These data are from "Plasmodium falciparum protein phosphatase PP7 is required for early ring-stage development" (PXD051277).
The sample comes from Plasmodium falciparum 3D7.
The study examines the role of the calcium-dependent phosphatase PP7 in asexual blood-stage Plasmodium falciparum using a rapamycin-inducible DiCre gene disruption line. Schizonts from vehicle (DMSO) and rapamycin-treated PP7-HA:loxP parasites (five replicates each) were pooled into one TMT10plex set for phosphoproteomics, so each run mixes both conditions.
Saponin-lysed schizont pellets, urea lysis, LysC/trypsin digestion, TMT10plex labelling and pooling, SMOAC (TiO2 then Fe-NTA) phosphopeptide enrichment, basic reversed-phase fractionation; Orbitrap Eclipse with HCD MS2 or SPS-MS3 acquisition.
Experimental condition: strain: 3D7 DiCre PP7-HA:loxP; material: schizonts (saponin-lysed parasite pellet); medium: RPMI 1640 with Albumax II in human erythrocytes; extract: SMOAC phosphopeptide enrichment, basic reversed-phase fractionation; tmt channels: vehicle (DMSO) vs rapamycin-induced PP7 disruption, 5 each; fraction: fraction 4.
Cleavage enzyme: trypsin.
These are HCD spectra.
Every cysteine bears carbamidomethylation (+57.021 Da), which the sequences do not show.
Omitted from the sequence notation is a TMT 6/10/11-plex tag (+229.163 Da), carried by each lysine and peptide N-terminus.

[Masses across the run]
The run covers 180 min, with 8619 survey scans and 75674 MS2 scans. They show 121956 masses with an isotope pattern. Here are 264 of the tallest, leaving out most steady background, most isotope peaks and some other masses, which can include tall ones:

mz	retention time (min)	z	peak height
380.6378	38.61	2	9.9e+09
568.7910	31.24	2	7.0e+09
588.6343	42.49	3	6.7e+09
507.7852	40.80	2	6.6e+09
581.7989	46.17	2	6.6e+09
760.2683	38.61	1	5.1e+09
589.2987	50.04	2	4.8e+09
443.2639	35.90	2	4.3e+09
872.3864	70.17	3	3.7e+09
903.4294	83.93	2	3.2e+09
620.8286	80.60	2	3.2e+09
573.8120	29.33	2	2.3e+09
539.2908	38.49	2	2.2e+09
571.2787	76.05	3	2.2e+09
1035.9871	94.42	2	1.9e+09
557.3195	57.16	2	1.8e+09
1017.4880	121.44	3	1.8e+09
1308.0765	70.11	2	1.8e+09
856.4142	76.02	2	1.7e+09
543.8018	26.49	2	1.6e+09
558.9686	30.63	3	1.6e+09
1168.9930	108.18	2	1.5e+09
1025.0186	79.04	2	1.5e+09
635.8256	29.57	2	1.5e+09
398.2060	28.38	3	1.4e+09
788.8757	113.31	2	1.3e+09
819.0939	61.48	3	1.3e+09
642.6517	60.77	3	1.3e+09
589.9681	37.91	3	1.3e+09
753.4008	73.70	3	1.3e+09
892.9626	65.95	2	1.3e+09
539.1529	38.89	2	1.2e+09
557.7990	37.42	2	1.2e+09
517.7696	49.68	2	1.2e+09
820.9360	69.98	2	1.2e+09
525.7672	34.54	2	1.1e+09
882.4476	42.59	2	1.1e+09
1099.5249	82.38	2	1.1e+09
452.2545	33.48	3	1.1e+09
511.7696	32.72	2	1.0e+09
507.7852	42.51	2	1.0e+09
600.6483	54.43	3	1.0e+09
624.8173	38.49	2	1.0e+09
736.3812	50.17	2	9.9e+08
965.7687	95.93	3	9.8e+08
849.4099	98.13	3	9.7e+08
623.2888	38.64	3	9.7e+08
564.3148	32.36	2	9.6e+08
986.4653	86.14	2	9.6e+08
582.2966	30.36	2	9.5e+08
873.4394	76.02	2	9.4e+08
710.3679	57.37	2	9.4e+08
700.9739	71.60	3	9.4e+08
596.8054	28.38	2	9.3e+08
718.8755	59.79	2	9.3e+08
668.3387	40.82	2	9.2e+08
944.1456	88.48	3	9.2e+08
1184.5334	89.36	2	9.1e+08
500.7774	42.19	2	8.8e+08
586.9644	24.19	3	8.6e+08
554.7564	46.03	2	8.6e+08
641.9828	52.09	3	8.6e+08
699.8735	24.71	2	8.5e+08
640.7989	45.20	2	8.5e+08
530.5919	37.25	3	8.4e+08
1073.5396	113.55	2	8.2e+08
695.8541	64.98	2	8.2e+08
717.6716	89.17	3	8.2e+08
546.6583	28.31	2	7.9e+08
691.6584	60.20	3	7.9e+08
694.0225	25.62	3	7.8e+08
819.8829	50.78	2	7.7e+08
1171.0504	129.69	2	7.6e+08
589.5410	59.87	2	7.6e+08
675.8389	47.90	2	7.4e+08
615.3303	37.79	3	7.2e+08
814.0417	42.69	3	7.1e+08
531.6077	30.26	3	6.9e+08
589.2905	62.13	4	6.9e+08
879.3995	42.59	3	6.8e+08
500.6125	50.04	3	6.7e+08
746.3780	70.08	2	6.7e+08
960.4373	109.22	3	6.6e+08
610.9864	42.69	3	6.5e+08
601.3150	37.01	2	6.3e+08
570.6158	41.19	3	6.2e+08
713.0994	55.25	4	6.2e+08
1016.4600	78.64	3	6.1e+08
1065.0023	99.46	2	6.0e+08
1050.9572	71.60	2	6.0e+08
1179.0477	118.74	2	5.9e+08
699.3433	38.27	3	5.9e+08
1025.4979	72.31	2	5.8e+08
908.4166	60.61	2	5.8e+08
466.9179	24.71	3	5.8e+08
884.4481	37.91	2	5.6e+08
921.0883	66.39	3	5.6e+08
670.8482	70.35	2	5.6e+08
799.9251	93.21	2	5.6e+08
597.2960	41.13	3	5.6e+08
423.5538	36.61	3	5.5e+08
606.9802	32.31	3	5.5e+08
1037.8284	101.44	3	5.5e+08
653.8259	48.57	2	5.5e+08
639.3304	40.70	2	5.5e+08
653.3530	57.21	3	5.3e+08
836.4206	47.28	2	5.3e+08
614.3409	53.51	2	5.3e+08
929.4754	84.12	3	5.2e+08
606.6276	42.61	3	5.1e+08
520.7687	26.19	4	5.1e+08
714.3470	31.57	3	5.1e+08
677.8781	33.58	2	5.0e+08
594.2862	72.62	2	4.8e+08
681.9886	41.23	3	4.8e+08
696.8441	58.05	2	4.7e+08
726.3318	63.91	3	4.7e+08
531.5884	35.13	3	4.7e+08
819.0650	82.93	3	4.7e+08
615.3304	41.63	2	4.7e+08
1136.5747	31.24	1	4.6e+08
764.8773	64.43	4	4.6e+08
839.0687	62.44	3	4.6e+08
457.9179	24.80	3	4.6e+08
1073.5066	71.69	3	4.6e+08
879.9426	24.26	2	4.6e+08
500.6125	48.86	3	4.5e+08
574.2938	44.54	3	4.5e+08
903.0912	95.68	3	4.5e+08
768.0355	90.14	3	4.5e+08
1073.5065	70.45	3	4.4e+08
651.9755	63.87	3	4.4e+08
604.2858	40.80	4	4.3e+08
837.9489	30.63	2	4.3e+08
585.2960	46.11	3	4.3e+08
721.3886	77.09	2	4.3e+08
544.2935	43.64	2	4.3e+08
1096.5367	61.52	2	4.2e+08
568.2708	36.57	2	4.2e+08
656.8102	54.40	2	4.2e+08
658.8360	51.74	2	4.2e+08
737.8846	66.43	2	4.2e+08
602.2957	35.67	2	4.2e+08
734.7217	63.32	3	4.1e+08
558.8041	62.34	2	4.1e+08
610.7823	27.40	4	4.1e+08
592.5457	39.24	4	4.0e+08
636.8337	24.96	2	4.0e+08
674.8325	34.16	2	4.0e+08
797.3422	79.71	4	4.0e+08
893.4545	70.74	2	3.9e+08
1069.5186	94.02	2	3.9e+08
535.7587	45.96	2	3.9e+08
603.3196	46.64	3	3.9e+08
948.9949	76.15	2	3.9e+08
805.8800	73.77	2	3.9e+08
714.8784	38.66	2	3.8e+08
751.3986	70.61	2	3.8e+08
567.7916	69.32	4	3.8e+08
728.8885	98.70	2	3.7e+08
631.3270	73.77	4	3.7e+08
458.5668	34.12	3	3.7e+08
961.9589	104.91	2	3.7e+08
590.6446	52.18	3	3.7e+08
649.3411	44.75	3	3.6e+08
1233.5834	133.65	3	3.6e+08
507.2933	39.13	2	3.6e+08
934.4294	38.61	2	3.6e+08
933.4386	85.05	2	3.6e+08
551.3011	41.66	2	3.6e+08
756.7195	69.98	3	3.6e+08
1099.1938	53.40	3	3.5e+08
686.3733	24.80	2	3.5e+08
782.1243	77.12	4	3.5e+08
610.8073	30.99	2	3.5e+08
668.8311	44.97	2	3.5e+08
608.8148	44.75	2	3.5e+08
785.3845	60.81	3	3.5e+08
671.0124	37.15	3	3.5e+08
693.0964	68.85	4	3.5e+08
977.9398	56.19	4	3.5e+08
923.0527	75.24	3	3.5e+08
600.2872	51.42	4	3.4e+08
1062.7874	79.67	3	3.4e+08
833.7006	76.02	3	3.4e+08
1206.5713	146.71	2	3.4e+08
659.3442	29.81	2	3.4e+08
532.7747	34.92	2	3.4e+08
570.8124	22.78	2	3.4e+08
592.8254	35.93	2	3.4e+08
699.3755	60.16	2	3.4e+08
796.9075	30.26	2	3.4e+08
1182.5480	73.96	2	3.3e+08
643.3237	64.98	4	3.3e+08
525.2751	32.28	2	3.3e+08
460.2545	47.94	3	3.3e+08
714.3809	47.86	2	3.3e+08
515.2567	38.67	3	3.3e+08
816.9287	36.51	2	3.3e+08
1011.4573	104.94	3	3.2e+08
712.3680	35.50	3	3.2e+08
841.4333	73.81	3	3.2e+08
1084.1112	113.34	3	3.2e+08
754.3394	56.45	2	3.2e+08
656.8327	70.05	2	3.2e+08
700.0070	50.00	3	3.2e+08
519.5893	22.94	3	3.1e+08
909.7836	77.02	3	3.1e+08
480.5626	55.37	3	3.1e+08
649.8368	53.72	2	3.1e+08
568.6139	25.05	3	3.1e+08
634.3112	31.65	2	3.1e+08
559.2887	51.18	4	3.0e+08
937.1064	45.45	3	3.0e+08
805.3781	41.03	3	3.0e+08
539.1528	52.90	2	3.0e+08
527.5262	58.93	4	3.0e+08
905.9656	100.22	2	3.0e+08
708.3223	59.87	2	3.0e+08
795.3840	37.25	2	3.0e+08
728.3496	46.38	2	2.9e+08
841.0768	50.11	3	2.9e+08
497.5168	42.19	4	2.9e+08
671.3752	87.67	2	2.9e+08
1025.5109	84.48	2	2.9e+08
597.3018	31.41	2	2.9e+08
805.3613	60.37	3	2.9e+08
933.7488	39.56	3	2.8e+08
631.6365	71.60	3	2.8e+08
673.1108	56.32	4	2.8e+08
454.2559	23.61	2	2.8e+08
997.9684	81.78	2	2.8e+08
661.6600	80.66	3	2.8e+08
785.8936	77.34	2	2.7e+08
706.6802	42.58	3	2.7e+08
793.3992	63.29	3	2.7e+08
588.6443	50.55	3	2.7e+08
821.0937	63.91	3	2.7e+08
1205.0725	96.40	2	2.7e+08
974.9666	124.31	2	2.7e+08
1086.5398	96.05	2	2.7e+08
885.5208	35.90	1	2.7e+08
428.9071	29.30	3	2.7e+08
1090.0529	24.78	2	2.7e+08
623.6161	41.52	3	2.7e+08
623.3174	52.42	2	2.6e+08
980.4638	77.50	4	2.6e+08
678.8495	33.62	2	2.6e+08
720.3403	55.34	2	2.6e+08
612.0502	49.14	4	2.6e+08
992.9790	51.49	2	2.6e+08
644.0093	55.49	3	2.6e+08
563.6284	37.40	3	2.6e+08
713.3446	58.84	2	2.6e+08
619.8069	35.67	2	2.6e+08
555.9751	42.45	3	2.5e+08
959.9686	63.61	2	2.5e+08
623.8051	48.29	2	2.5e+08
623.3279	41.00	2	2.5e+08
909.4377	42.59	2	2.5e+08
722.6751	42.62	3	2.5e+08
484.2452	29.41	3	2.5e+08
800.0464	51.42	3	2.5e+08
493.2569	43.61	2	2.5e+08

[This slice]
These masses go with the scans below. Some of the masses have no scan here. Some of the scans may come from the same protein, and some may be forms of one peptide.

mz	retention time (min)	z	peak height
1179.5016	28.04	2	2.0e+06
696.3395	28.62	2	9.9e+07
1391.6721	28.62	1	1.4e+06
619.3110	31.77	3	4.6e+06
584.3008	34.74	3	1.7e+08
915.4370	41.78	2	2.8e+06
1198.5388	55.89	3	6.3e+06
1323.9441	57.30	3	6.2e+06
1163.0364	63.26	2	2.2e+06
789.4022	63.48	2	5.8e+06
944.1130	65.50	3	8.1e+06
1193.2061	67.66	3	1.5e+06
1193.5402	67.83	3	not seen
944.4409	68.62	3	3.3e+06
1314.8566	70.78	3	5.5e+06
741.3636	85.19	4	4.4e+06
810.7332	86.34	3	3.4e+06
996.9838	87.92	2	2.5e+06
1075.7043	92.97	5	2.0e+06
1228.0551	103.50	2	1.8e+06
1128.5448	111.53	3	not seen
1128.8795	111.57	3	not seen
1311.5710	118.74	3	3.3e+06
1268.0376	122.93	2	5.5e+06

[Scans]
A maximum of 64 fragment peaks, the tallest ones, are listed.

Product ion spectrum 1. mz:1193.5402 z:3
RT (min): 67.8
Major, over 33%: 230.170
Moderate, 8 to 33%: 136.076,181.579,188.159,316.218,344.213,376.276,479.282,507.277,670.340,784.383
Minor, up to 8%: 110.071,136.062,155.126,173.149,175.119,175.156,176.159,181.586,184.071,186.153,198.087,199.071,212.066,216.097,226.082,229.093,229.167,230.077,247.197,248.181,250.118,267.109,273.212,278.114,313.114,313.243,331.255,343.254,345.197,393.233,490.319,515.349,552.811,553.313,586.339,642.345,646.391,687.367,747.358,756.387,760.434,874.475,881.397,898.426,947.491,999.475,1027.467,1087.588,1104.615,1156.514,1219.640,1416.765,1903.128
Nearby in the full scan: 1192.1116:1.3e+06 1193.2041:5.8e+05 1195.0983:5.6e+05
Possible peptides:
1. NYYNNEETNNYQS[Phospho]SNTIDNVNNMRK picked at isotope +1 | less likely, 20%
2. NYYNNEETNNYQSS[Phospho]NTIDNVNNMRK picked at isotope +1 | less likely, 20%
3. NYYNNEETNNY[Phospho]QSSNTIDNVNNMRK picked at isotope +1 | less likely, 20%
4. NYYNNEET[Phospho]NNYQSSNTIDNVNNMRK picked at isotope +1 | less likely, 10%
Same sequence; the site is what is uncertain.
Ion assignments, taking the likeliest candidate: 136.076 [immonium Y]; 198.087 [internal-TN-H2O]; 216.097 [internal-TN]; 229.093 [internal-NN]; 230.077 [internal-DN]; 230.170 [tag ion]; 250.118 [internal-YN-CO]; 278.114 [internal-YN]; 316.218 [a1]; 344.213 [b1]; 376.276 [y1]; 479.282 [a2]; 507.277 [b2]; 515.349 [y2-NH3]; 552.811 [y7^2+]; 553.313 [y7^2+ isotope]; 642.345 [a3]; 646.391 [y3-NH3]; 670.340 [b3]; 756.387 [a4]; 760.434 [y4-NH3]; 784.383 [b4]; 874.475 [y5-NH3]; 881.397 [b5-NH3]; 898.426 [b5]; 999.475 [a6]; 1027.467 [b6]; 1087.588 [y7-NH3]; 1104.615 [y7]; 1156.514 [b7]; 1219.640 [y8]

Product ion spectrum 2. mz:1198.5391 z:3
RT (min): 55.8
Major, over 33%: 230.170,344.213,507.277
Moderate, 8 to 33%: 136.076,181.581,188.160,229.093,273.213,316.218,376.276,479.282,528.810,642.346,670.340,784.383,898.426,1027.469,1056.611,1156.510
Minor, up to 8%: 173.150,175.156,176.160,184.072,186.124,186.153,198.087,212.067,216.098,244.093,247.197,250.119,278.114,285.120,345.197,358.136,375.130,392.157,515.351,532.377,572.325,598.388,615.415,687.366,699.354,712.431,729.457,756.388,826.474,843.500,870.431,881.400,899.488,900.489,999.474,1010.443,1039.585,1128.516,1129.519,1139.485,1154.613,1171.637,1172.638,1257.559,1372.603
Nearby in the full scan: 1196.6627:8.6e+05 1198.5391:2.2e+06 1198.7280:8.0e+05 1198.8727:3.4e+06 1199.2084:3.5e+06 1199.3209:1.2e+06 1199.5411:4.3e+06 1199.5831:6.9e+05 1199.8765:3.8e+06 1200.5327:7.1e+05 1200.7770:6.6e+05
Possible peptides:
1. NYYNNEETNNYQS[Phospho]SNTIDNVNNM[Oxidation]RK | less likely, 25%
2. NYYNNEETNNYQSS[Phospho]NTIDNVNNM[Oxidation]RK | less likely, 25%
3. NYYNNEETNNY[Phospho]QSSNTIDNVNNM[Oxidation]RK | less likely, 20%
4. NYYNNEETNNYQSSNT[Phospho]IDNVNNM[Oxidation]RK | less likely, 15%
Same sequence; the site is what is uncertain.
Ion assignments, taking the likeliest candidate: 136.076 [immonium Y]; 198.087 [internal-TN-H2O]; 216.098 [internal-TN]; 229.093 [internal-NN]; 230.170 [tag ion]; 244.093 [internal-NE]; 250.119 [internal-YN-CO]; 278.114 [internal-YN]; 316.218 [a1]; 344.213 [b1]; 358.136 [internal-NNE]; 376.276 [y1]; 392.157 [internal-YNN]; 479.282 [a2]; 507.277 [b2]; 515.351 [y2-NH3]; 532.377 [y2]; 615.415 [y3-CH4SO]; 642.346 [a3]; 670.340 [b3]; 729.457 [y4-CH4SO]; 756.388 [a4]; 784.383 [b4]; 843.500 [y5-CH4SO]; 870.431 [a5]; 881.400 [b5-NH3]; 898.426 [b5]; 999.474 [a6]; 1010.443 [b6-NH3]; 1027.469 [b6]; 1056.611 [y7-CH4SO]; 1128.516 [a7]; 1129.519 [a7 isotope]; 1139.485 [b7-NH3]; 1156.510 [b7]; 1171.637 [y8-CH4SO]; 1172.638 [y8-CH4SO isotope]; 1257.559 [b8]

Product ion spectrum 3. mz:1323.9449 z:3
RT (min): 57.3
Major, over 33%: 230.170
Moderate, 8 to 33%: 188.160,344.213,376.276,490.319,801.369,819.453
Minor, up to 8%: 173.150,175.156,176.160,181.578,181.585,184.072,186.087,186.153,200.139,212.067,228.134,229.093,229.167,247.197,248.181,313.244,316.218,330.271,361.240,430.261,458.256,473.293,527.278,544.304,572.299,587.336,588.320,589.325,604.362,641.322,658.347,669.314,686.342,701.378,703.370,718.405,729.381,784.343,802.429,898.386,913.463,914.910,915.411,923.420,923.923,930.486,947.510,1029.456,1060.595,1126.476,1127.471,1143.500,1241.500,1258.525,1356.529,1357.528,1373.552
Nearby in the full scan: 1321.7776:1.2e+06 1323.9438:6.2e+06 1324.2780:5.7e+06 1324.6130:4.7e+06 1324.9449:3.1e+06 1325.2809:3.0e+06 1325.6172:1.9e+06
Possible peptides:
1. NNNNDNNNDDKDGNS[Phospho]EANLANNLQTNNNK | almost certain, 99%
Ion assignments: 186.087 [internal-AN]; 200.139 [internal-NL-CO]; 228.134 [internal-NL]; 229.093 [internal-NN]; 230.170 [tag ion]; 316.218 [a1]; 344.213 [b1]; 376.276 [y1]; 430.261 [a2]; 458.256 [b2]; 473.293 [y2-NH3]; 490.319 [y2]; 544.304 [a3]; 572.299 [b3]; 587.336 [y3-NH3]; 588.320 [internal-DDK]; 604.362 [y3]; 658.347 [a4]; 669.314 [b4-NH3]; 686.342 [b4]; 701.378 [y4-NH3]; 718.405 [y4]; 784.343 [b5-NH3]; 801.369 [b5]; 802.429 [y5-NH3]; 819.453 [y5]; 898.386 [b6-NH3]; 914.910 [b12-NH3^2+]; 915.411 [b6]; 923.420 [b12^2+]; 923.923 [b12^2+ isotope]; 930.486 [y6-NH3]; 947.510 [y6]; 1029.456 [b7]; 1060.595 [y7]; 1126.476 [b8-NH3]; 1127.471 [b8-NH3 isotope]; 1143.500 [b8]; 1241.500 [b9-NH3]; 1258.525 [b9]; 1356.529 [b10-NH3]; 1357.528 [b10-NH3 isotope]; 1373.552 [b10]

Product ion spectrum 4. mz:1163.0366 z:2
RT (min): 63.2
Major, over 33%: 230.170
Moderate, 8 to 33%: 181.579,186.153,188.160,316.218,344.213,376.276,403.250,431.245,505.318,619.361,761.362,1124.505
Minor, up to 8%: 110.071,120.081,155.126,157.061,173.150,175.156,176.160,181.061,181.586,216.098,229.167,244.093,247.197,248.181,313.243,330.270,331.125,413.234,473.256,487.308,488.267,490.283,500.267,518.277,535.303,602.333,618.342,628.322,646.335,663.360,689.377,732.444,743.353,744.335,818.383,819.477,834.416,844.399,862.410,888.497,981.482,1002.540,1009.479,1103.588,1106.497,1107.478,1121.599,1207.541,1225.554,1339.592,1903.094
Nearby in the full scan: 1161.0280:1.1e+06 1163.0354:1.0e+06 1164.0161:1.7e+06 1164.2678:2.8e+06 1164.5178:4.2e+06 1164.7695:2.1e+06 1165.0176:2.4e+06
Possible peptides:
1. NSSQDTFDTNS[Phospho]SINEK | highly likely, 95%
Ion assignments: 120.081 [immonium F]; 216.098 [internal-SQ]; 230.170 [tag ion]; 244.093 [internal-QD]; 316.218 [a1]; 331.125 [internal-SQD]; 344.213 [b1]; 376.276 [y1]; 403.250 [a2]; 413.234 [b2-H2O]; 431.245 [b2]; 487.308 [y2-H2O]; 490.283 [a3]; 500.267 [b3-H2O]; 505.318 [y2]; 518.277 [b3]; 602.333 [y3-NH3]; 618.342 [a4]; 619.361 [y3]; 628.322 [b4-H2O]; 646.335 [b4]; 732.444 [y4]; 743.353 [b5-H2O]; 744.335 [b5-NH3]; 761.362 [b5]; 819.477 [y5]; 834.416 [a6]; 844.399 [b6-H2O]; 862.410 [b6]; 888.497 [y6-H3PO4]; 981.482 [a7]; 1002.540 [y7-H3PO4]; 1009.479 [b7]; 1103.588 [y8-H3PO4]; 1106.497 [b8-H2O]; 1107.478 [b8-NH3]; 1124.505 [b8]; 1207.541 [b9-H2O]; 1225.554 [b9]; 1339.592 [b10]

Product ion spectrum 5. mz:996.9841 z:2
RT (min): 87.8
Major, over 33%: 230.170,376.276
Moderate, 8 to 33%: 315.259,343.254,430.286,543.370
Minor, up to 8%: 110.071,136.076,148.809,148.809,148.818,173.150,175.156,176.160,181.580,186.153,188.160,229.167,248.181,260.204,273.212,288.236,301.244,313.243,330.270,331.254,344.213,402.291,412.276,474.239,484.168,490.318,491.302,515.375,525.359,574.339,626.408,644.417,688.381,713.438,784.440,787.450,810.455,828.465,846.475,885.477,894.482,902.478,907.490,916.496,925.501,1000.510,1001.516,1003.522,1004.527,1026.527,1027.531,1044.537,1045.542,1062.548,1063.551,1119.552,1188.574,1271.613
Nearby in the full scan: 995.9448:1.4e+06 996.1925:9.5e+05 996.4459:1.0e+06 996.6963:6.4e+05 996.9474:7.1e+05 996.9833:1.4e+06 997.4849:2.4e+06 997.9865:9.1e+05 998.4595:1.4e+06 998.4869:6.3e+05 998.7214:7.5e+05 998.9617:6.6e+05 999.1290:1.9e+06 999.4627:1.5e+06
Possible peptides:
1. LSLTSDT[Phospho]DVNM[Oxidation]DK | more likely than not, 80%
2. LSLTS[Phospho]DTDVNM[Oxidation]DK | less likely, 20%
Same sequence; the site is what is uncertain.
Ion assignments, taking the likeliest candidate: 230.170 [tag ion]; 315.259 [a1]; 343.254 [b1]; 376.276 [y1]; 402.291 [a2]; 412.276 [b2-H2O]; 430.286 [b2]; 491.302 [y2]; 515.375 [a3]; 525.359 [b3-H2O]; 543.370 [b3]; 574.339 [y3-CH4SO]; 626.408 [b4-H2O]; 644.417 [b4]; 688.381 [y4-CH4SO]; 713.438 [b5-H2O]; 787.450 [y5-CH4SO]; 828.465 [b6-H2O]; 846.475 [b6]; 902.478 [y6-CH4SO]; 1044.537 [b8-H3PO4]

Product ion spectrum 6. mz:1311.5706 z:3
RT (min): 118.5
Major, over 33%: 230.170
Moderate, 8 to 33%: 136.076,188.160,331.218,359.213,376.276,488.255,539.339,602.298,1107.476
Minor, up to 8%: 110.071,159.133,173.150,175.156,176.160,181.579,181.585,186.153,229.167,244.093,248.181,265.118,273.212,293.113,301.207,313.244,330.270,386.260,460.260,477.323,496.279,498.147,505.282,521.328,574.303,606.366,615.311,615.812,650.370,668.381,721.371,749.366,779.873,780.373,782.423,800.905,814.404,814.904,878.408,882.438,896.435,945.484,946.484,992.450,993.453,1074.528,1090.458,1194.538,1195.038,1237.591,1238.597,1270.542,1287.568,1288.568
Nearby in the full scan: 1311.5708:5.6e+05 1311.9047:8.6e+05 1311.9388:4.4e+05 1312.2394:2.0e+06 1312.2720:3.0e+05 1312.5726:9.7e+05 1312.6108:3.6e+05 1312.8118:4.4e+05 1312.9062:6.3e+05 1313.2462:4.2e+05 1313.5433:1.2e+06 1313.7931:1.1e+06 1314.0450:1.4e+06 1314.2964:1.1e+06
Possible peptides:
1. EENFENDYKYVS[Phospho]S[Phospho]EDDIYEYNEYK | less likely, 35%
2. EENFENDYKY[Phospho]VS[Phospho]SEDDIYEYNEYK | less likely, 30%
3. EENFENDYKY[Phospho]VSS[Phospho]EDDIYEYNEYK | less likely, 30%
Same sequence; the site is what is uncertain.
Ion assignments, taking the likeliest candidate: 136.076 [immonium Y]; 230.170 [tag ion]; 244.093 [internal-EN]; 265.118 [internal-YE-CO]; 293.113 [internal-YE]; 331.218 [a1]; 359.213 [b1]; 376.276 [y1]; 460.260 [a2]; 488.255 [b2]; 521.328 [y2-H2O]; 539.339 [y2]; 574.303 [a3]; 602.298 [b3]; 650.370 [y3-H2O]; 668.381 [y3]; 721.371 [a4]; 749.366 [b4]; 782.423 [y4]; 814.404 [b9^2+]; 814.904 [b9^2+ isotope]; 878.408 [b5]; 945.484 [y5]; 946.484 [y5 isotope]; 992.450 [b6]; 1074.528 [y6]; 1090.458 [b7-NH3]; 1107.476 [b7]; 1237.591 [y7]; 1238.597 [y7 isotope]; 1270.542 [b8]

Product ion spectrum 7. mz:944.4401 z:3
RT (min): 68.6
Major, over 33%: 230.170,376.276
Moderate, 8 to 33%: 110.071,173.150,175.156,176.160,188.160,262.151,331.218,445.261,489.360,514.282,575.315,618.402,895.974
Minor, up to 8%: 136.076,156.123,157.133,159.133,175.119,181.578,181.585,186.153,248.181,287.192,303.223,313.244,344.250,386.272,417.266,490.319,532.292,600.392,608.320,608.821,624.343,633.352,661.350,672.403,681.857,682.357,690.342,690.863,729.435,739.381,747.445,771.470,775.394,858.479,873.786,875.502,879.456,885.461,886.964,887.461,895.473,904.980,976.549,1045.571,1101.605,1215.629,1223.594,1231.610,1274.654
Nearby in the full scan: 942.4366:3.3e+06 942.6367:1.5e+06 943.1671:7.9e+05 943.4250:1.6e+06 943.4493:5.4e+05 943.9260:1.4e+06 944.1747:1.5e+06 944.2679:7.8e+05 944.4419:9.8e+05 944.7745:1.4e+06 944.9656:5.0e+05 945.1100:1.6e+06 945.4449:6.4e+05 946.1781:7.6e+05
Possible peptides:
1. TNSFNKN[Deamidated]DNNS[Phospho]T[Phospho]QEEIK | about even, 55%
2. TNS[Phospho]FNKNDNNS[Phospho]TQEEIK picked at isotope +1 | less likely, 15%
3. TNSFN[Deamidated]KNDNNS[Phospho]T[Phospho]QEEIK | less likely, 10%
Ion assignments, taking the likeliest candidate: 230.170 [tag ion]; 303.223 [a1]; 331.218 [b1]; 376.276 [y1]; 417.266 [a2]; 445.261 [b2]; 489.360 [y2]; 514.282 [b3-H2O]; 532.292 [b3]; 600.392 [y3-H2O]; 618.402 [y3]; 624.343 [b7-H2O^2+]; 633.352 [b7^2+]; 661.350 [b4-H2O]; 681.857 [b8-H2O^2+]; 682.357 [b8-H2O^2+ isotope]; 690.863 [b8^2+]; 729.435 [y4-H2O]; 747.445 [y4]; 775.394 [b5-H2O]; 858.479 [y5-NH3]; 875.502 [y5]

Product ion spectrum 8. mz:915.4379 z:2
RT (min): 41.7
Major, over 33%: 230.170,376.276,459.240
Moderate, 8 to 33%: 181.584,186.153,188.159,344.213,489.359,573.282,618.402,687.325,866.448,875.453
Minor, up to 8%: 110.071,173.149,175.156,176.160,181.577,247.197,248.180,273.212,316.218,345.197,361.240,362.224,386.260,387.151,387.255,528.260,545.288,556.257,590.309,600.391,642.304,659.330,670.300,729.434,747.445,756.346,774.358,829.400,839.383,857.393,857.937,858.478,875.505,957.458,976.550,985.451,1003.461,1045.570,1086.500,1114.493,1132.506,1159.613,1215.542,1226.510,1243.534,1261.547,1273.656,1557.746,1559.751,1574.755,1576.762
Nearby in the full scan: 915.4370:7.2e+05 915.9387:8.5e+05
Possible peptides:
1. NDNNS[Phospho]TQEEIK | highly likely, 85%
2. NDNNST[Phospho]QEEIK | less likely, 10%
Same sequence; the site is what is uncertain.
Ion assignments, taking the likeliest candidate: 230.170 [tag ion]; 316.218 [a1]; 344.213 [b1]; 376.276 [y1]; 387.151 [internal-QEE]; 459.240 [b2]; 489.359 [y2]; 545.288 [a3]; 556.257 [b3-NH3]; 573.282 [b3]; 600.391 [y3-H2O]; 618.402 [y3]; 659.330 [a4]; 670.300 [b4-NH3]; 687.325 [b4]; 729.434 [y4-H2O]; 747.445 [y4]; 756.346 [b5-H3PO4]; 857.393 [b6-H3PO4]; 858.478 [y5-NH3]; 866.448 [p-H3PO4^2+]; 875.505 [y5]; 976.550 [y6]; 985.451 [b7-H3PO4]; 1045.570 [y7-H3PO4]; 1114.493 [b8-H3PO4]; 1159.613 [y8-H3PO4]; 1243.534 [b9-H3PO4]; 1273.656 [y9-H3PO4]

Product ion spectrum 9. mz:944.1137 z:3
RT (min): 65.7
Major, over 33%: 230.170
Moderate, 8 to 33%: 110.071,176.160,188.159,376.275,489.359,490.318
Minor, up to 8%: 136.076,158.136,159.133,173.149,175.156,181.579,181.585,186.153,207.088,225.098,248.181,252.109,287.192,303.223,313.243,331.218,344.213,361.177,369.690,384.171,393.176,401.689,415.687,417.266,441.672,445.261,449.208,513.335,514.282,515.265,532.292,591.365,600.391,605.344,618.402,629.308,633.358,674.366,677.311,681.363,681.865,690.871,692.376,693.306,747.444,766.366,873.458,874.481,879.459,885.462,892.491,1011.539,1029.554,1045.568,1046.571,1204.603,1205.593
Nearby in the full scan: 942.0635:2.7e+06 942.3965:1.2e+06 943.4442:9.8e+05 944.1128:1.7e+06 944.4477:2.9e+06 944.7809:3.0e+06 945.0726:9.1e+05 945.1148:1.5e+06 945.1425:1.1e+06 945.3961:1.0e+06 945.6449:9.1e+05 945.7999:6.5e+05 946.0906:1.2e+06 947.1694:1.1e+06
Against scan 8, the neutral mass is about 1000.46 Da heavier. The peaks in common include scan 8's y1, y2, y3 and y4.
Possible peptides:
1. TNS[Phospho]FNKNDNNS[Phospho]TQEEIK | about even, 50%
2. TNS[Phospho]FNKNDNNST[Phospho]QEEIK | less likely, 30%
3. TNSFNKNDNNS[Phospho]T[Phospho]QEEIK | less likely, 15%
Same sequence; the site is what is uncertain.
Ion assignments, taking the likeliest candidate: 230.170 [tag ion]; 303.223 [a1]; 331.218 [b1]; 376.275 [y1]; 417.266 [a2]; 445.261 [b2]; 489.359 [y2]; 514.282 [b3-H3PO4]; 600.391 [y3-H2O]; 618.402 [y3]; 677.311 [y9-H2O^2+]; 681.363 [b8-H3PO4^2+]; 681.865 [b8-H3PO4^2+ isotope]; 747.444 [y4]; 1045.568 [y7-H3PO4]; 1046.571 [y7-H3PO4 isotope]

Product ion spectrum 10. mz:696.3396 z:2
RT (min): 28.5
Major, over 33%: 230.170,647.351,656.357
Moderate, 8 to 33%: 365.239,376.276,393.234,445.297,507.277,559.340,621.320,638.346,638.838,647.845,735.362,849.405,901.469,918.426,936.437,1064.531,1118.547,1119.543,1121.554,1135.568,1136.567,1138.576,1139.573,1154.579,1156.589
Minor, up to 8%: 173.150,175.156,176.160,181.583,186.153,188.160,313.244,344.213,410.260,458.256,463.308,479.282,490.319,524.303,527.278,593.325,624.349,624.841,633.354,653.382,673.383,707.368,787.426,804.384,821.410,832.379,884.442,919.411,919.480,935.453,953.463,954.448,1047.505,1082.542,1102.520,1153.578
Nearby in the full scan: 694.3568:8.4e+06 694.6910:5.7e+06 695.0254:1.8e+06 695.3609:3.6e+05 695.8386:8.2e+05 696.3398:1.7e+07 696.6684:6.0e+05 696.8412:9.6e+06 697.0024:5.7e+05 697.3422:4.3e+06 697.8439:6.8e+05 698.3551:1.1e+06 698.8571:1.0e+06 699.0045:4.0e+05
Possible peptides:
1. YNNNNS[Phospho]K | almost certain, 99%
Ion assignments: 230.170 [tag ion]; 365.239 [a1]; 376.276 [y1]; 393.234 [b1]; 445.297 [y2-H3PO4]; 479.282 [a2]; 507.277 [b2]; 559.340 [y3-H3PO4]; 593.325 [a3]; 621.320 [b3]; 647.351 [p-H3PO4^2+]; 673.383 [y4-H3PO4]; 707.368 [a4]; 735.362 [b4]; 787.426 [y5-H3PO4]; 821.410 [a5]; 832.379 [b5-NH3]; 849.405 [b5]; 901.469 [y6-H3PO4]; 918.426 [b6-H3PO4]

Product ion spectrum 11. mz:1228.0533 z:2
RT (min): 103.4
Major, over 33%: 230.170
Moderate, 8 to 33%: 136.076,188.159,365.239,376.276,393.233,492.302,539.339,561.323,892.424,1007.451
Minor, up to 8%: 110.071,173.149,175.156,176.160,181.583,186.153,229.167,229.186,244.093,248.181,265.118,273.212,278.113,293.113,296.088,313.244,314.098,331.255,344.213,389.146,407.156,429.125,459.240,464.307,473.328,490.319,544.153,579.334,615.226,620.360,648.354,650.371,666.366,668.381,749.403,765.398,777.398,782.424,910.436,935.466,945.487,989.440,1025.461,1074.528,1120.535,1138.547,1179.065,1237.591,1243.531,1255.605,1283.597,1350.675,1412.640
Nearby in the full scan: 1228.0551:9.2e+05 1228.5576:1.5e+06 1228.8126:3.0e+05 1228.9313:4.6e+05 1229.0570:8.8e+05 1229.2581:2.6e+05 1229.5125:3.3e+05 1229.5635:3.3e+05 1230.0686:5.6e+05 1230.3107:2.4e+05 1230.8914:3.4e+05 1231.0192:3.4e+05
Possible peptides:
1. YVSS[Phospho]EDDIYEYNEYK | highly likely, 85%
2. YVS[Phospho]SEDDIYEYNEYK | less likely, 15%
Same sequence; the site is what is uncertain.
Ion assignments, taking the likeliest candidate: 136.076 [immonium Y]; 230.170 [tag ion]; 244.093 [internal-NE]; 265.118 [internal-YE-CO]; 278.113 [internal-YN]; 293.113 [internal-YE]; 365.239 [a1]; 376.276 [y1]; 389.146 [internal-EYN-H2O]; 393.233 [b1]; 407.156 [internal-EYN]; 464.307 [a2]; 492.302 [b2]; 539.339 [y2]; 561.323 [b3-H2O]; 579.334 [b3]; 648.354 [b4-H3PO4]; 650.371 [y3-H2O]; 668.381 [y3]; 765.398 [y4-NH3]; 777.398 [b5-H3PO4]; 782.424 [y4]; 892.424 [b6-H3PO4]; 945.487 [y5]; 1007.451 [b7-H3PO4]; 1074.528 [y6]; 1120.535 [b8-H3PO4]; 1179.065 [p-H3PO4^2+]; 1237.591 [y7]; 1283.597 [b9-H3PO4]; 1350.675 [y8]; 1412.640 [b10-H3PO4]

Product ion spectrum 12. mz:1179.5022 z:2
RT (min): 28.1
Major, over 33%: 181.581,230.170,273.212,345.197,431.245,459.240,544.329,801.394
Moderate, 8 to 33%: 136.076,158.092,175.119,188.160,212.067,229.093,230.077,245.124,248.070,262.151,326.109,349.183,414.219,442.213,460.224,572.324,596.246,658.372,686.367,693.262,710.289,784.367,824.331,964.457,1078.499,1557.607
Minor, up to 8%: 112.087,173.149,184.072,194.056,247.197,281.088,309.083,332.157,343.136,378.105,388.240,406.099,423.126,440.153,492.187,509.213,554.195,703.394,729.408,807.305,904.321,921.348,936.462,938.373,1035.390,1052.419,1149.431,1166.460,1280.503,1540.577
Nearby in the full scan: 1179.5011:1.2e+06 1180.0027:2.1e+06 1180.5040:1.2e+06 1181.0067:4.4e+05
Possible peptides:
1. DNINDYNNNNNNNSCSSR | almost certain, 99%
Ion assignments: 112.087 [immonium R-NH3]; 136.076 [immonium Y]; 158.092 [y1-NH3]; 175.119 [y1]; 229.093 [internal-NN]; 230.077 [internal-ND]; 230.170 [tag ion]; 245.124 [y2-NH3]; 248.070 [internal-SC]; 262.151 [y2]; 332.157 [y3-NH3]; 343.136 [internal-NNN]; 345.197 [b1]; 349.183 [y3]; 431.245 [a2]; 442.213 [b2-NH3]; 459.240 [b2]; 492.187 [y4-NH3]; 509.213 [y4]; 544.329 [a3]; 572.324 [b3]; 596.246 [y5]; 658.372 [a4]; 686.367 [b4]; 693.262 [y6-NH3]; 710.289 [y6]; 784.367 [b5-NH3]; 801.394 [b5]; 807.305 [y7-NH3]; 824.331 [y7]; 921.348 [y8-NH3]; 936.462 [a6]; 938.373 [y8]; 964.457 [b6]; 1035.390 [y9-NH3]; 1052.419 [y9]; 1078.499 [b7]; 1149.431 [y10-NH3]; 1166.460 [y10]; 1280.503 [y11]; 1540.577 [y13-NH3]; 1557.607 [y13]

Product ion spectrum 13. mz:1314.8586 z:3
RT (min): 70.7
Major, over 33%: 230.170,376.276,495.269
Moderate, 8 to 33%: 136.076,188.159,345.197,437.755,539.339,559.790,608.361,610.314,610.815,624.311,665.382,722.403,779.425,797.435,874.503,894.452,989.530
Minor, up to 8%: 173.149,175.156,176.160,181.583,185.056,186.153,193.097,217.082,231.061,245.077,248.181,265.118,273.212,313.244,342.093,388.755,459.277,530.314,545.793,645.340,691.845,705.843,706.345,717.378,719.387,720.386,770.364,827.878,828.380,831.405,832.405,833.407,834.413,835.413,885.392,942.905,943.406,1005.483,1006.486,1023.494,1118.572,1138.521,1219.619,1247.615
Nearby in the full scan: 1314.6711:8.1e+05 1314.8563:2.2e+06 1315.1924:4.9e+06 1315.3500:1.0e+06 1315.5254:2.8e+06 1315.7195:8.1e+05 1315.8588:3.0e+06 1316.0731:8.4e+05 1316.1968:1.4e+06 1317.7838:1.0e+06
Possible peptides:
1. DKGDDEEYEDDDEENDDGYDEDGGGS[Phospho]YK | almost certain, 99%
Ion assignments: 136.076 [immonium Y]; 217.082 [internal-DE-CO]; 230.170 [tag ion]; 231.061 [internal-DD]; 245.077 [internal-DE]; 345.197 [b1]; 376.276 [y1]; 437.755 [b4^2+]; 495.269 [b5^2+]; 530.314 [internal-KGD]; 539.339 [y2]; 559.790 [b6^2+]; 608.361 [y3-H3PO4]; 624.311 [b7^2+]; 645.340 [internal-KGDD]; 665.382 [y4-H3PO4]; 705.843 [b8^2+]; 706.345 [b8^2+ isotope]; 722.403 [y5-H3PO4]; 770.364 [b9^2+]; 779.425 [y6-H3PO4]; 827.878 [b10^2+]; 828.380 [b10^2+ isotope]; 874.503 [b4]; 885.392 [b11^2+]; 894.452 [y7-H3PO4]; 942.905 [b12^2+]; 989.530 [b5]; 1023.494 [y8-H3PO4]; 1118.572 [b6]; 1138.521 [y9-H3PO4]; 1219.619 [a7]; 1247.615 [b7]

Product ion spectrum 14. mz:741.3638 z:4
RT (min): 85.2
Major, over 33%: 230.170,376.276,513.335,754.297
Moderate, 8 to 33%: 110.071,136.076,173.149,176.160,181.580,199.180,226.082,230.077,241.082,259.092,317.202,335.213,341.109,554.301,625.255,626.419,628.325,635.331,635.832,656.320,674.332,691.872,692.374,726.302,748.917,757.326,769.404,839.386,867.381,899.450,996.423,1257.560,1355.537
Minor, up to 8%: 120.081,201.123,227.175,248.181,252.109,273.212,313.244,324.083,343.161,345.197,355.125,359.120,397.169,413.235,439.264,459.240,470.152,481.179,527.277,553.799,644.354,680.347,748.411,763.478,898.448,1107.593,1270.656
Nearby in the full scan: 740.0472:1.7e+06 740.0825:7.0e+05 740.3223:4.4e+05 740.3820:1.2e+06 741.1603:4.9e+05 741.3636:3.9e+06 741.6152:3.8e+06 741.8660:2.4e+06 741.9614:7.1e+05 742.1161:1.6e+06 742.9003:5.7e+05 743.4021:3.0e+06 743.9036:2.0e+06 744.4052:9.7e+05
Possible peptides:
1. S[Phospho]NNEIEENDIILYNDNHIHK | almost certain, 99%
Ion assignments: 110.071 [immonium H]; 136.076 [immonium Y]; 199.180 [internal-II-CO]; 227.175 [internal-II]; 230.077 [internal-ND]; 230.170 [tag ion]; 241.082 [internal-EE-H2O]; 252.109 [internal-NH]; 259.092 [internal-EE]; 341.109 [internal-END-H2O]; 343.161 [internal-NDI]; 359.120 [internal-END]; 376.276 [y1]; 397.169 [b1]; 413.235 [b2-H3PO4]; 439.264 [y5^2+]; 481.179 [internal-NDNH]; 513.335 [y2]; 527.277 [b3-H3PO4]; 553.799 [y7^2+]; 625.255 [b3]; 626.419 [y3]; 635.331 [y8^2+]; 635.832 [y8^2+ isotope]; 656.320 [b4-H3PO4]; 691.872 [y9^2+]; 726.302 [a4]; 748.411 [y10^2+]; 754.297 [b4]; 763.478 [y4]; 769.404 [b5-H3PO4]; 839.386 [a5]; 867.381 [b5]; 898.448 [b6-H3PO4]; 996.423 [b6]

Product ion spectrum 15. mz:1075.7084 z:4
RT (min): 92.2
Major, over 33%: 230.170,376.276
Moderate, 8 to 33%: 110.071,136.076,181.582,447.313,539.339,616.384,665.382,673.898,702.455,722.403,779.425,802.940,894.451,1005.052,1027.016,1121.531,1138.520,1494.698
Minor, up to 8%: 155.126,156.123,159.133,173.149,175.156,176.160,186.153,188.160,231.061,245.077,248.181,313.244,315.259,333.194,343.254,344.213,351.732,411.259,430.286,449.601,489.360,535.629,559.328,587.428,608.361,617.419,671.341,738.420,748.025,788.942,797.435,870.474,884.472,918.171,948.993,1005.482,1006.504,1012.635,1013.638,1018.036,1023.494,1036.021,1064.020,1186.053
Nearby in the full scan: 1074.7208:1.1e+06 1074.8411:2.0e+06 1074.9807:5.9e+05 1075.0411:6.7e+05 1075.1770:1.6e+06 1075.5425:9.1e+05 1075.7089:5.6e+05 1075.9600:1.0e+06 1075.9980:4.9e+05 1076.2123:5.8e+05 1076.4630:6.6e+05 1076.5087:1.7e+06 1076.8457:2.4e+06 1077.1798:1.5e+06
Against scan 13, this peptide measures about 357.25 Da heavier. Shared peaks include scan 13's y1 and y2. Moved by the same mass, divided by the ion's charge: that scan's b1 to 702.455 (b2 here), b4^2+ to 616.384 (b5^2+ here), b5^2+ to 673.898 (b6^2+ here), b6^2+ to 738.420 (b7^2+ here), b7^2+ to 802.940 (b8^2+ here).
Possible peptides:
1. KDKGDDEEYEDDDEENDDGYDEDGGGS[Phospho]YK | almost certain, 99%
Ion assignments: 136.076 [immonium Y]; 230.170 [tag ion]; 231.061 [internal-DD]; 245.077 [internal-DE]; 333.194 [y4-H3PO4^2+]; 351.732 [b2^2+]; 376.276 [y1]; 411.259 [b5^3+]; 449.601 [b6^3+]; 535.629 [b8^3+]; 539.339 [y2]; 587.428 [b1]; 608.361 [y3-H3PO4]; 616.384 [b5^2+]; 665.382 [y4-H3PO4]; 671.341 [b11^3+]; 673.898 [b6^2+]; 702.455 [b2]; 722.403 [y5-H3PO4]; 738.420 [b7^2+]; 748.025 [b13^3+]; 779.425 [y6-H3PO4]; 802.940 [b8^2+]; 884.472 [b9^2+]; 894.451 [y7-H3PO4]; 948.993 [b10^2+]; 1006.504 [b11^2+]; 1023.494 [y8-H3PO4]; 1064.020 [b12^2+]; 1121.531 [b13^2+]; 1138.520 [y9-H3PO4]; 1186.053 [b14^2+]

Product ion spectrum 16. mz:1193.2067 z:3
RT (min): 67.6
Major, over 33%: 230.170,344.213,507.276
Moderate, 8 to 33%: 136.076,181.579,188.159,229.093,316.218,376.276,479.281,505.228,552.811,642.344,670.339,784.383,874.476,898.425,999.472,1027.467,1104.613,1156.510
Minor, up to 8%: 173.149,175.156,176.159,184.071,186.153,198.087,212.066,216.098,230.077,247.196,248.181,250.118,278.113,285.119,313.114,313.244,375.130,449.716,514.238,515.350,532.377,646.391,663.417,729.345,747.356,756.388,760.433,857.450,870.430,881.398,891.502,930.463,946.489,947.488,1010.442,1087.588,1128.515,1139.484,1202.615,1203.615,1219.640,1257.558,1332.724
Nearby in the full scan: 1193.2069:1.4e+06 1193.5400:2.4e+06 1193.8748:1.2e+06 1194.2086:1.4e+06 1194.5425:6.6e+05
Possible peptides:
1. NYYNNEETNNY[Phospho]QSSNTIDNVNNMRK | less likely, 35%
2. NYYNNEETNNYQS[Phospho]SNTIDNVNNMRK | less likely, 25%
3. NYYNNEETNNYQSS[Phospho]NTIDNVNNMRK | less likely, 25%
4. NYYNNEETNNYQSSNT[Phospho]IDNVNNMRK | less likely, 10%
Same sequence; the site is what is uncertain.
Ion assignments, taking the likeliest candidate: 136.076 [immonium Y]; 198.087 [internal-TN-H2O]; 216.098 [internal-TN]; 229.093 [internal-NN]; 230.077 [internal-DN]; 230.170 [tag ion]; 250.118 [internal-YN-CO]; 278.113 [internal-YN]; 316.218 [a1]; 344.213 [b1]; 376.276 [y1]; 479.281 [a2]; 507.276 [b2]; 515.350 [y2-NH3]; 532.377 [y2]; 552.811 [y7^2+]; 642.344 [a3]; 646.391 [y3-NH3]; 663.417 [y3]; 670.339 [b3]; 756.388 [a4]; 760.433 [y4-NH3]; 784.383 [b4]; 870.430 [a5]; 874.476 [y5-NH3]; 881.398 [b5-NH3]; 891.502 [y5]; 898.425 [b5]; 999.472 [a6]; 1010.442 [b6-NH3]; 1027.467 [b6]; 1087.588 [y7-NH3]; 1104.613 [y7]; 1128.515 [a7]; 1139.484 [b7-NH3]; 1156.510 [b7]; 1202.615 [y8-NH3]; 1203.615 [y8-NH3 isotope]; 1219.640 [y8]; 1257.558 [b8]; 1332.724 [y9]

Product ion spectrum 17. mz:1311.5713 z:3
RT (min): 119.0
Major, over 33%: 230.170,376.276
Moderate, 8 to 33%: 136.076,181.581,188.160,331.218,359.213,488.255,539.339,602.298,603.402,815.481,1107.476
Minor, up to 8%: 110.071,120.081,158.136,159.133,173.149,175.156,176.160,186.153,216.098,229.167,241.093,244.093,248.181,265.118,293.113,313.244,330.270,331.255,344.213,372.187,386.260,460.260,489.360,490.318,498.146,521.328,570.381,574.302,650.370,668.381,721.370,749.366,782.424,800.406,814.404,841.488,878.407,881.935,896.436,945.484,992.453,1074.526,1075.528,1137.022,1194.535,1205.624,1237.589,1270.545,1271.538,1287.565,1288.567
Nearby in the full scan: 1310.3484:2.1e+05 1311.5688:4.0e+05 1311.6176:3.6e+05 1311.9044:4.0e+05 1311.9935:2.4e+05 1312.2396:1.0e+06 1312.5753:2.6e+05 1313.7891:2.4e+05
Possible peptides:
1. EENFENDYKYVS[Phospho]S[Phospho]EDDIYEYNEYK | less likely, 35%
2. EENFENDYKY[Phospho]VS[Phospho]SEDDIYEYNEYK | less likely, 25%
3. EENFENDYKY[Phospho]VSS[Phospho]EDDIYEYNEYK | less likely, 25%
Same sequence; the site is what is uncertain.
Ion assignments, taking the likeliest candidate: 120.081 [immonium F]; 136.076 [immonium Y]; 230.170 [tag ion]; 331.218 [a1]; 359.213 [b1]; 376.276 [y1]; 460.260 [a2]; 488.255 [b2]; 521.328 [y2-H2O]; 539.339 [y2]; 574.302 [a3]; 602.298 [b3]; 650.370 [y3-H2O]; 668.381 [y3]; 721.370 [a4]; 749.366 [b4]; 782.424 [y4]; 814.404 [b9^2+]; 878.407 [b5]; 945.484 [y5]; 992.453 [b6]; 1074.526 [y6]; 1075.528 [y6 isotope]; 1107.476 [b7]; 1237.589 [y7]; 1270.545 [b8]; 1271.538 [b8 isotope]

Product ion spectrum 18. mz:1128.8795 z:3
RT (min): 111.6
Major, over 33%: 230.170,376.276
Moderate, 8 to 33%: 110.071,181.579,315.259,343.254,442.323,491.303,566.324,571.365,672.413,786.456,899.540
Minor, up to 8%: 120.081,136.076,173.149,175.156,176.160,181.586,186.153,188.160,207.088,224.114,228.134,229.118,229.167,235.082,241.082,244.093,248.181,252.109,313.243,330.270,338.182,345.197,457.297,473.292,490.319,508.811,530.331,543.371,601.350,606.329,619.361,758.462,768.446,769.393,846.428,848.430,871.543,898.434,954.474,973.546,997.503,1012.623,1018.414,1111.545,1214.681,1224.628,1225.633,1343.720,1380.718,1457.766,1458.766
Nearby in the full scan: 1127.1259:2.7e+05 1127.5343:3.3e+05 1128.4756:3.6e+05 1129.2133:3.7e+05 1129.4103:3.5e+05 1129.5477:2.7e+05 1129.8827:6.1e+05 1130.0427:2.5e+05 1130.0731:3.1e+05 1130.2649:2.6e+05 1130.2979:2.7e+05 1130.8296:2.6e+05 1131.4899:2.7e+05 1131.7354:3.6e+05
Possible peptides:
1. IVETNLISDENHNT[Phospho]N[Deamidated]GVINVEYDDK | more likely than not, 70%
2. IVETNLISDENHN[Deamidated]T[Phospho]NGVINVEYDDK | less likely, 10%
3. IVETNLISDEN[Deamidated]HNT[Phospho]NGVINVEYDDK | less likely, 5%
Ion assignments, taking the likeliest candidate: 110.071 [immonium H]; 136.076 [immonium Y]; 224.114 [internal-NH-CO]; 228.134 [internal-NL]; 229.118 [internal-VE]; 230.170 [tag ion]; 244.093 [internal-EN]; 252.109 [internal-NH]; 315.259 [a1]; 343.254 [b1]; 376.276 [y1]; 442.323 [b2]; 473.292 [y2-H2O]; 491.303 [y2]; 543.371 [a3]; 571.365 [b3]; 606.329 [y3]; 672.413 [b4]; 758.462 [a5]; 768.446 [b5-H2O]; 769.393 [y4]; 786.456 [b5]; 846.428 [b13-NH3^2+]; 871.543 [a6]; 898.434 [y5]; 899.540 [b6]; 997.503 [y6]; 1012.623 [b7]; 1111.545 [y7]; 1214.681 [b9]; 1224.628 [y8]; 1225.633 [y8 isotope]; 1343.720 [b10]; 1380.718 [y10]; 1457.766 [b11]; 1458.766 [b11 isotope]

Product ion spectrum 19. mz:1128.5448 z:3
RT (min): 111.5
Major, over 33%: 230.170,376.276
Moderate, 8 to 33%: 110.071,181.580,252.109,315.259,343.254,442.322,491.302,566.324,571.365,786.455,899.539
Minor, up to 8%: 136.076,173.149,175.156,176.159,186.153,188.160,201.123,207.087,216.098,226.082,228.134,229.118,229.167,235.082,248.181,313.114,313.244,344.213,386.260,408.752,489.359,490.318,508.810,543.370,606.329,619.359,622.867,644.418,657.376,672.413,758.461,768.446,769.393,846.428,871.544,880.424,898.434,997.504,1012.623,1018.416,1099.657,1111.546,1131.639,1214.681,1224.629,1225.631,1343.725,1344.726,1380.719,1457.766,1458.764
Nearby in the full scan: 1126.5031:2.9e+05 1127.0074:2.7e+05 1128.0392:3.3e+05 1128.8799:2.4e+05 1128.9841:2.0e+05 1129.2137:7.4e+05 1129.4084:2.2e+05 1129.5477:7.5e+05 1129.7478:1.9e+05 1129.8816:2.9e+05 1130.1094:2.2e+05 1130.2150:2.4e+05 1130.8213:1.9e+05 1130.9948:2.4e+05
Possible peptides:
1. IVETNLISDENHNT[Phospho]NGVINVEYDDK | highly likely, 90%
Ion assignments: 110.071 [immonium H]; 136.076 [immonium Y]; 201.123 [internal-IS]; 216.098 [internal-TN]; 228.134 [internal-NL]; 229.118 [internal-VE]; 230.170 [tag ion]; 252.109 [internal-NH]; 315.259 [a1]; 343.254 [b1]; 376.276 [y1]; 442.322 [b2]; 491.302 [y2]; 543.370 [a3]; 571.365 [b3]; 606.329 [y3]; 644.418 [a4]; 672.413 [b4]; 758.461 [a5]; 768.446 [b5-H2O]; 769.393 [y4]; 786.455 [b5]; 846.428 [b13-NH3^2+]; 871.544 [a6]; 880.424 [y5-H2O]; 898.434 [y5]; 899.539 [b6]; 997.504 [y6]; 1012.623 [b7]; 1099.657 [b8]; 1111.546 [y7]; 1214.681 [b9]; 1224.629 [y8]; 1225.631 [y8 isotope]; 1343.725 [b10]; 1344.726 [b10 isotope]; 1380.719 [y10]; 1457.766 [b11]; 1458.764 [b11 isotope]

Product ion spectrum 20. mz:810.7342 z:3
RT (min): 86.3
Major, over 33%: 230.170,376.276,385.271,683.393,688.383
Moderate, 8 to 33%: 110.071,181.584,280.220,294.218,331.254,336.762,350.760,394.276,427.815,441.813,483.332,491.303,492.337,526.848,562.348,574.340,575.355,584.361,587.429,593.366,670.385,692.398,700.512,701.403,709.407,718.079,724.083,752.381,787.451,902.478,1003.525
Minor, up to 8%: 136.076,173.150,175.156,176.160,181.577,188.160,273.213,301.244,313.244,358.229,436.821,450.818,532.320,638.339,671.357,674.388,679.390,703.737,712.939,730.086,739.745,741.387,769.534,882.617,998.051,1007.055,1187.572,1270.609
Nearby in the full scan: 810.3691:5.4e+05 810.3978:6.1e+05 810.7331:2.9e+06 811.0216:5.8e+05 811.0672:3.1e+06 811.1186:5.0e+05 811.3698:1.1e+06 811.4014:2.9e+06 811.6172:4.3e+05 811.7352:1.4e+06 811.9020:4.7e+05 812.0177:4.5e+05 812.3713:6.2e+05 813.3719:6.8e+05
Possible peptides:
1. KLS[Phospho]LTSDT[Phospho]DVNM[Oxidation]DK | more likely than not, 70%
2. KLSLT[Phospho]SDT[Phospho]DVNM[Oxidation]DK | less likely, 10%
3. KLS[Phospho]LTS[Phospho]DTDVNM[Oxidation]DK | less likely, 10%
4. KLS[Phospho]LT[Phospho]SDTDVNM[Oxidation]DK | less likely, 5%
Same sequence; the site is what is uncertain.
Ion assignments, taking the likeliest candidate: 230.170 [tag ion]; 294.218 [b1^2+]; 350.760 [b2^2+]; 376.276 [y1]; 385.271 [b3-H3PO4^2+]; 441.813 [b4-H3PO4^2+]; 491.303 [y2]; 492.337 [b5-H3PO4^2+]; 532.320 [b5-H2O^2+]; 574.340 [y3-CH4SO]; 587.429 [b1]; 593.366 [b7-H3PO4^2+]; 638.339 [y3]; 688.383 [y4-CH4SO]; 700.512 [b2]; 741.387 [b9-H3PO4^2+]; 752.381 [y4]; 769.534 [b3-H3PO4]; 787.451 [y5-CH4SO]; 882.617 [b4-H3PO4]; 902.478 [y6-CH4SO]

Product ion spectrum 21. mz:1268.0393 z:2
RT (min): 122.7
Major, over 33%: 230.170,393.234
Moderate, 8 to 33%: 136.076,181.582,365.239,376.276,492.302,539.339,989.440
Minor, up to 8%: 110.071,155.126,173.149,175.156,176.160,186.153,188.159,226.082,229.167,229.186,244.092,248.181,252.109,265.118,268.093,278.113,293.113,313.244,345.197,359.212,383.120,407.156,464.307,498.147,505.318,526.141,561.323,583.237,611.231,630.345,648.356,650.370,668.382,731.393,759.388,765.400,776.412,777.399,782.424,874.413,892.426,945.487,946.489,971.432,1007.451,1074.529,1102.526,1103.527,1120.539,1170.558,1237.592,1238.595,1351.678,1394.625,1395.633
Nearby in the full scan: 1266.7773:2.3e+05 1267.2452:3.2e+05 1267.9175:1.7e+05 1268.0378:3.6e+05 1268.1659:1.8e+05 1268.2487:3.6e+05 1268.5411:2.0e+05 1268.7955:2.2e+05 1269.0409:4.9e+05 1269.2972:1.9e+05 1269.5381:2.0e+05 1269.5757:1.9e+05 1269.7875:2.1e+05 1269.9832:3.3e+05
Against scan 11, the neutral mass is about 79.97 Da heavier. Shared peaks include that scan's b1, b2, y1, y2, y3, y4, y5 and y6.
Possible peptides:
1. YVS[Phospho]SEDDIY[Phospho]EYNEYK | highly likely, 85%
2. YVSS[Phospho]EDDIY[Phospho]EYNEYK | less likely, 15%
Same sequence; the site is what is uncertain.
Ion assignments, taking the likeliest candidate: 136.076 [immonium Y]; 226.082 [internal-NE-H2O]; 230.170 [tag ion]; 244.092 [internal-NE]; 265.118 [internal-EY-CO]; 278.113 [internal-YN]; 293.113 [internal-EY]; 365.239 [a1]; 376.276 [y1]; 393.234 [b1]; 407.156 [internal-EYN]; 464.307 [a2]; 492.302 [b2]; 539.339 [y2]; 561.323 [b3-H3PO4]; 648.356 [b4-H3PO4]; 650.370 [y3-H2O]; 668.382 [y3]; 765.400 [y4-NH3]; 777.399 [b5-H3PO4]; 782.424 [y4]; 892.426 [b6-H3PO4]; 945.487 [y5]; 946.489 [y5 isotope]; 1007.451 [b7-H3PO4]; 1074.529 [y6]; 1120.539 [b8-H3PO4]

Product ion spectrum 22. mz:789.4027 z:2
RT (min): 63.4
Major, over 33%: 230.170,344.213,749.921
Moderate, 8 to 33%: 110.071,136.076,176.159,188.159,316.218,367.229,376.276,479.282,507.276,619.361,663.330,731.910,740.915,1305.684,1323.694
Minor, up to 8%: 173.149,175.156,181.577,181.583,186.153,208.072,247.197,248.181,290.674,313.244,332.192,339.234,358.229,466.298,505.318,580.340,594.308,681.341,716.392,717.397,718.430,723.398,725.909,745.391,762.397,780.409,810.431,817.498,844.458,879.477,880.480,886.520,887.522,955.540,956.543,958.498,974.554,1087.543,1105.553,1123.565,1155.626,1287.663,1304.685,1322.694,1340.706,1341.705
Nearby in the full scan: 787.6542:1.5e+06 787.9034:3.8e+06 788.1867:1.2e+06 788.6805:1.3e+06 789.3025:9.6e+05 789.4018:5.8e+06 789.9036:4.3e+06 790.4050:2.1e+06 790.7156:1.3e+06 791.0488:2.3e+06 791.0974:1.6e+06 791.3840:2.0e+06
Possible peptides:
1. NYSS[Phospho]VVNEK | almost certain, 99%
Ion assignments: 136.076 [immonium Y]; 230.170 [tag ion]; 316.218 [a1]; 344.213 [b1]; 376.276 [y1]; 479.282 [a2]; 505.318 [y2]; 507.276 [b2]; 594.308 [b3]; 619.361 [y3]; 663.330 [b4-H3PO4]; 718.430 [y4]; 762.397 [b5-H3PO4]; 817.498 [y5]; 886.520 [y6-H3PO4]

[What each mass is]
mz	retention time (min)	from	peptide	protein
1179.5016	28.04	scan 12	DNINDYNNNNNNNSCSSR	Intron-binding protein aquarius, putative (Q8IDH3)
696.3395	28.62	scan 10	YNNNNS[Phospho]K	Uncharacterized protein (Q8IL40)
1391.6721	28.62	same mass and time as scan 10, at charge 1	YNNNNS[Phospho]K	Uncharacterized protein (Q8IL40)
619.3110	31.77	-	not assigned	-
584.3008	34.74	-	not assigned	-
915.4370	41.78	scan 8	NDNNS[Phospho]TQEEIK (site uncertain)	Uncharacterized protein (Q8IL40)
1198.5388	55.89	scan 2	NYYNNEETNNYQS[Phospho]SNTIDNVNNM[Oxidation]RK (site uncertain)	Intron-binding protein aquarius, putative (Q8IDH3)
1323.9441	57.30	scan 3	NNNNDNNNDDKDGNS[Phospho]EANLANNLQTNNNK	Intron-binding protein aquarius, putative (Q8IDH3)
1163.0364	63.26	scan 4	NSSQDTFDTNS[Phospho]SINEK	Intron-binding protein aquarius, putative (Q8IDH3)
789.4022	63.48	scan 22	NYSS[Phospho]VVNEK	Uncharacterized protein (Q8IL40)
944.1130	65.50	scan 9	TNS[Phospho]FNKNDNNS[Phospho]TQEEIK (site uncertain)	Uncharacterized protein (Q8IL40)
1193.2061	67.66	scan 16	NYYNNEETNNY[Phospho]QSSNTIDNVNNMRK (site uncertain)	Intron-binding protein aquarius, putative (Q8IDH3)
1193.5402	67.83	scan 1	NYYNNEETNNYQS[Phospho]SNTIDNVNNMRK picked at isotope +1 (only a guess)	Intron-binding protein aquarius, putative (Q8IDH3), if the peptide is right
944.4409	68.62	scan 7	TNSFNKN[Deamidated]DNNS[Phospho]T[Phospho]QEEIK (modification uncertain)	Uncharacterized protein (Q8IL40)
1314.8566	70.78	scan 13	DKGDDEEYEDDDEENDDGYDEDGGGS[Phospho]YK	Uncharacterized protein (Q8IL40)
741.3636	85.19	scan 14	S[Phospho]NNEIEENDIILYNDNHIHK	Intron-binding protein aquarius, putative (Q8IDH3)
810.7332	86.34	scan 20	KLS[Phospho]LTSDT[Phospho]DVNM[Oxidation]DK (site uncertain)	Intron-binding protein aquarius, putative (Q8IDH3)
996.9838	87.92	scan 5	LSLTSDT[Phospho]DVNM[Oxidation]DK (site uncertain)	Intron-binding protein aquarius, putative (Q8IDH3)
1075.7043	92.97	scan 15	KDKGDDEEYEDDDEENDDGYDEDGGGS[Phospho]YK	Uncharacterized protein (Q8IL40)
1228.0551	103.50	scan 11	YVSS[Phospho]EDDIYEYNEYK (site uncertain)	Intron-binding protein aquarius, putative (Q8IDH3)
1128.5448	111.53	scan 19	IVETNLISDENHNT[Phospho]NGVINVEYDDK	Intron-binding protein aquarius, putative (Q8IDH3)
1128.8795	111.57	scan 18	IVETNLISDENHNT[Phospho]N[Deamidated]GVINVEYDDK (uncertain)	Intron-binding protein aquarius, putative (Q8IDH3)
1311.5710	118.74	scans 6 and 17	EENFENDYKYVS[Phospho]S[Phospho]EDDIYEYNEYK (site uncertain)	Intron-binding protein aquarius, putative (Q8IDH3)
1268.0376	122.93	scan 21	YVS[Phospho]SEDDIY[Phospho]EYNEYK (site uncertain)	Intron-binding protein aquarius, putative (Q8IDH3)

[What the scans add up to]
- Scans 2, 3, 4, 5, 6, 11, 12, 14, 16, 17, 18, 19, 20 and 21: 10 peptides of Intron-binding protein aquarius, putative (PF3D7_1352700, Q8IDH3). These scans cover residues 21-36, 572-595, 812-825, 845-862, 1058-1082, 1086-1105, 1600-1628 and 2036-2060 of its 2533 residues. Scan 1 may belong here too.
- Scans 7, 8, 9, 10, 13, 15 and 22: 6 peptides of Uncharacterized protein (PF3D7_1443100, Q8IL40). These scans cover residues 101-109, 232-267 and 345-361 of its 574 residues.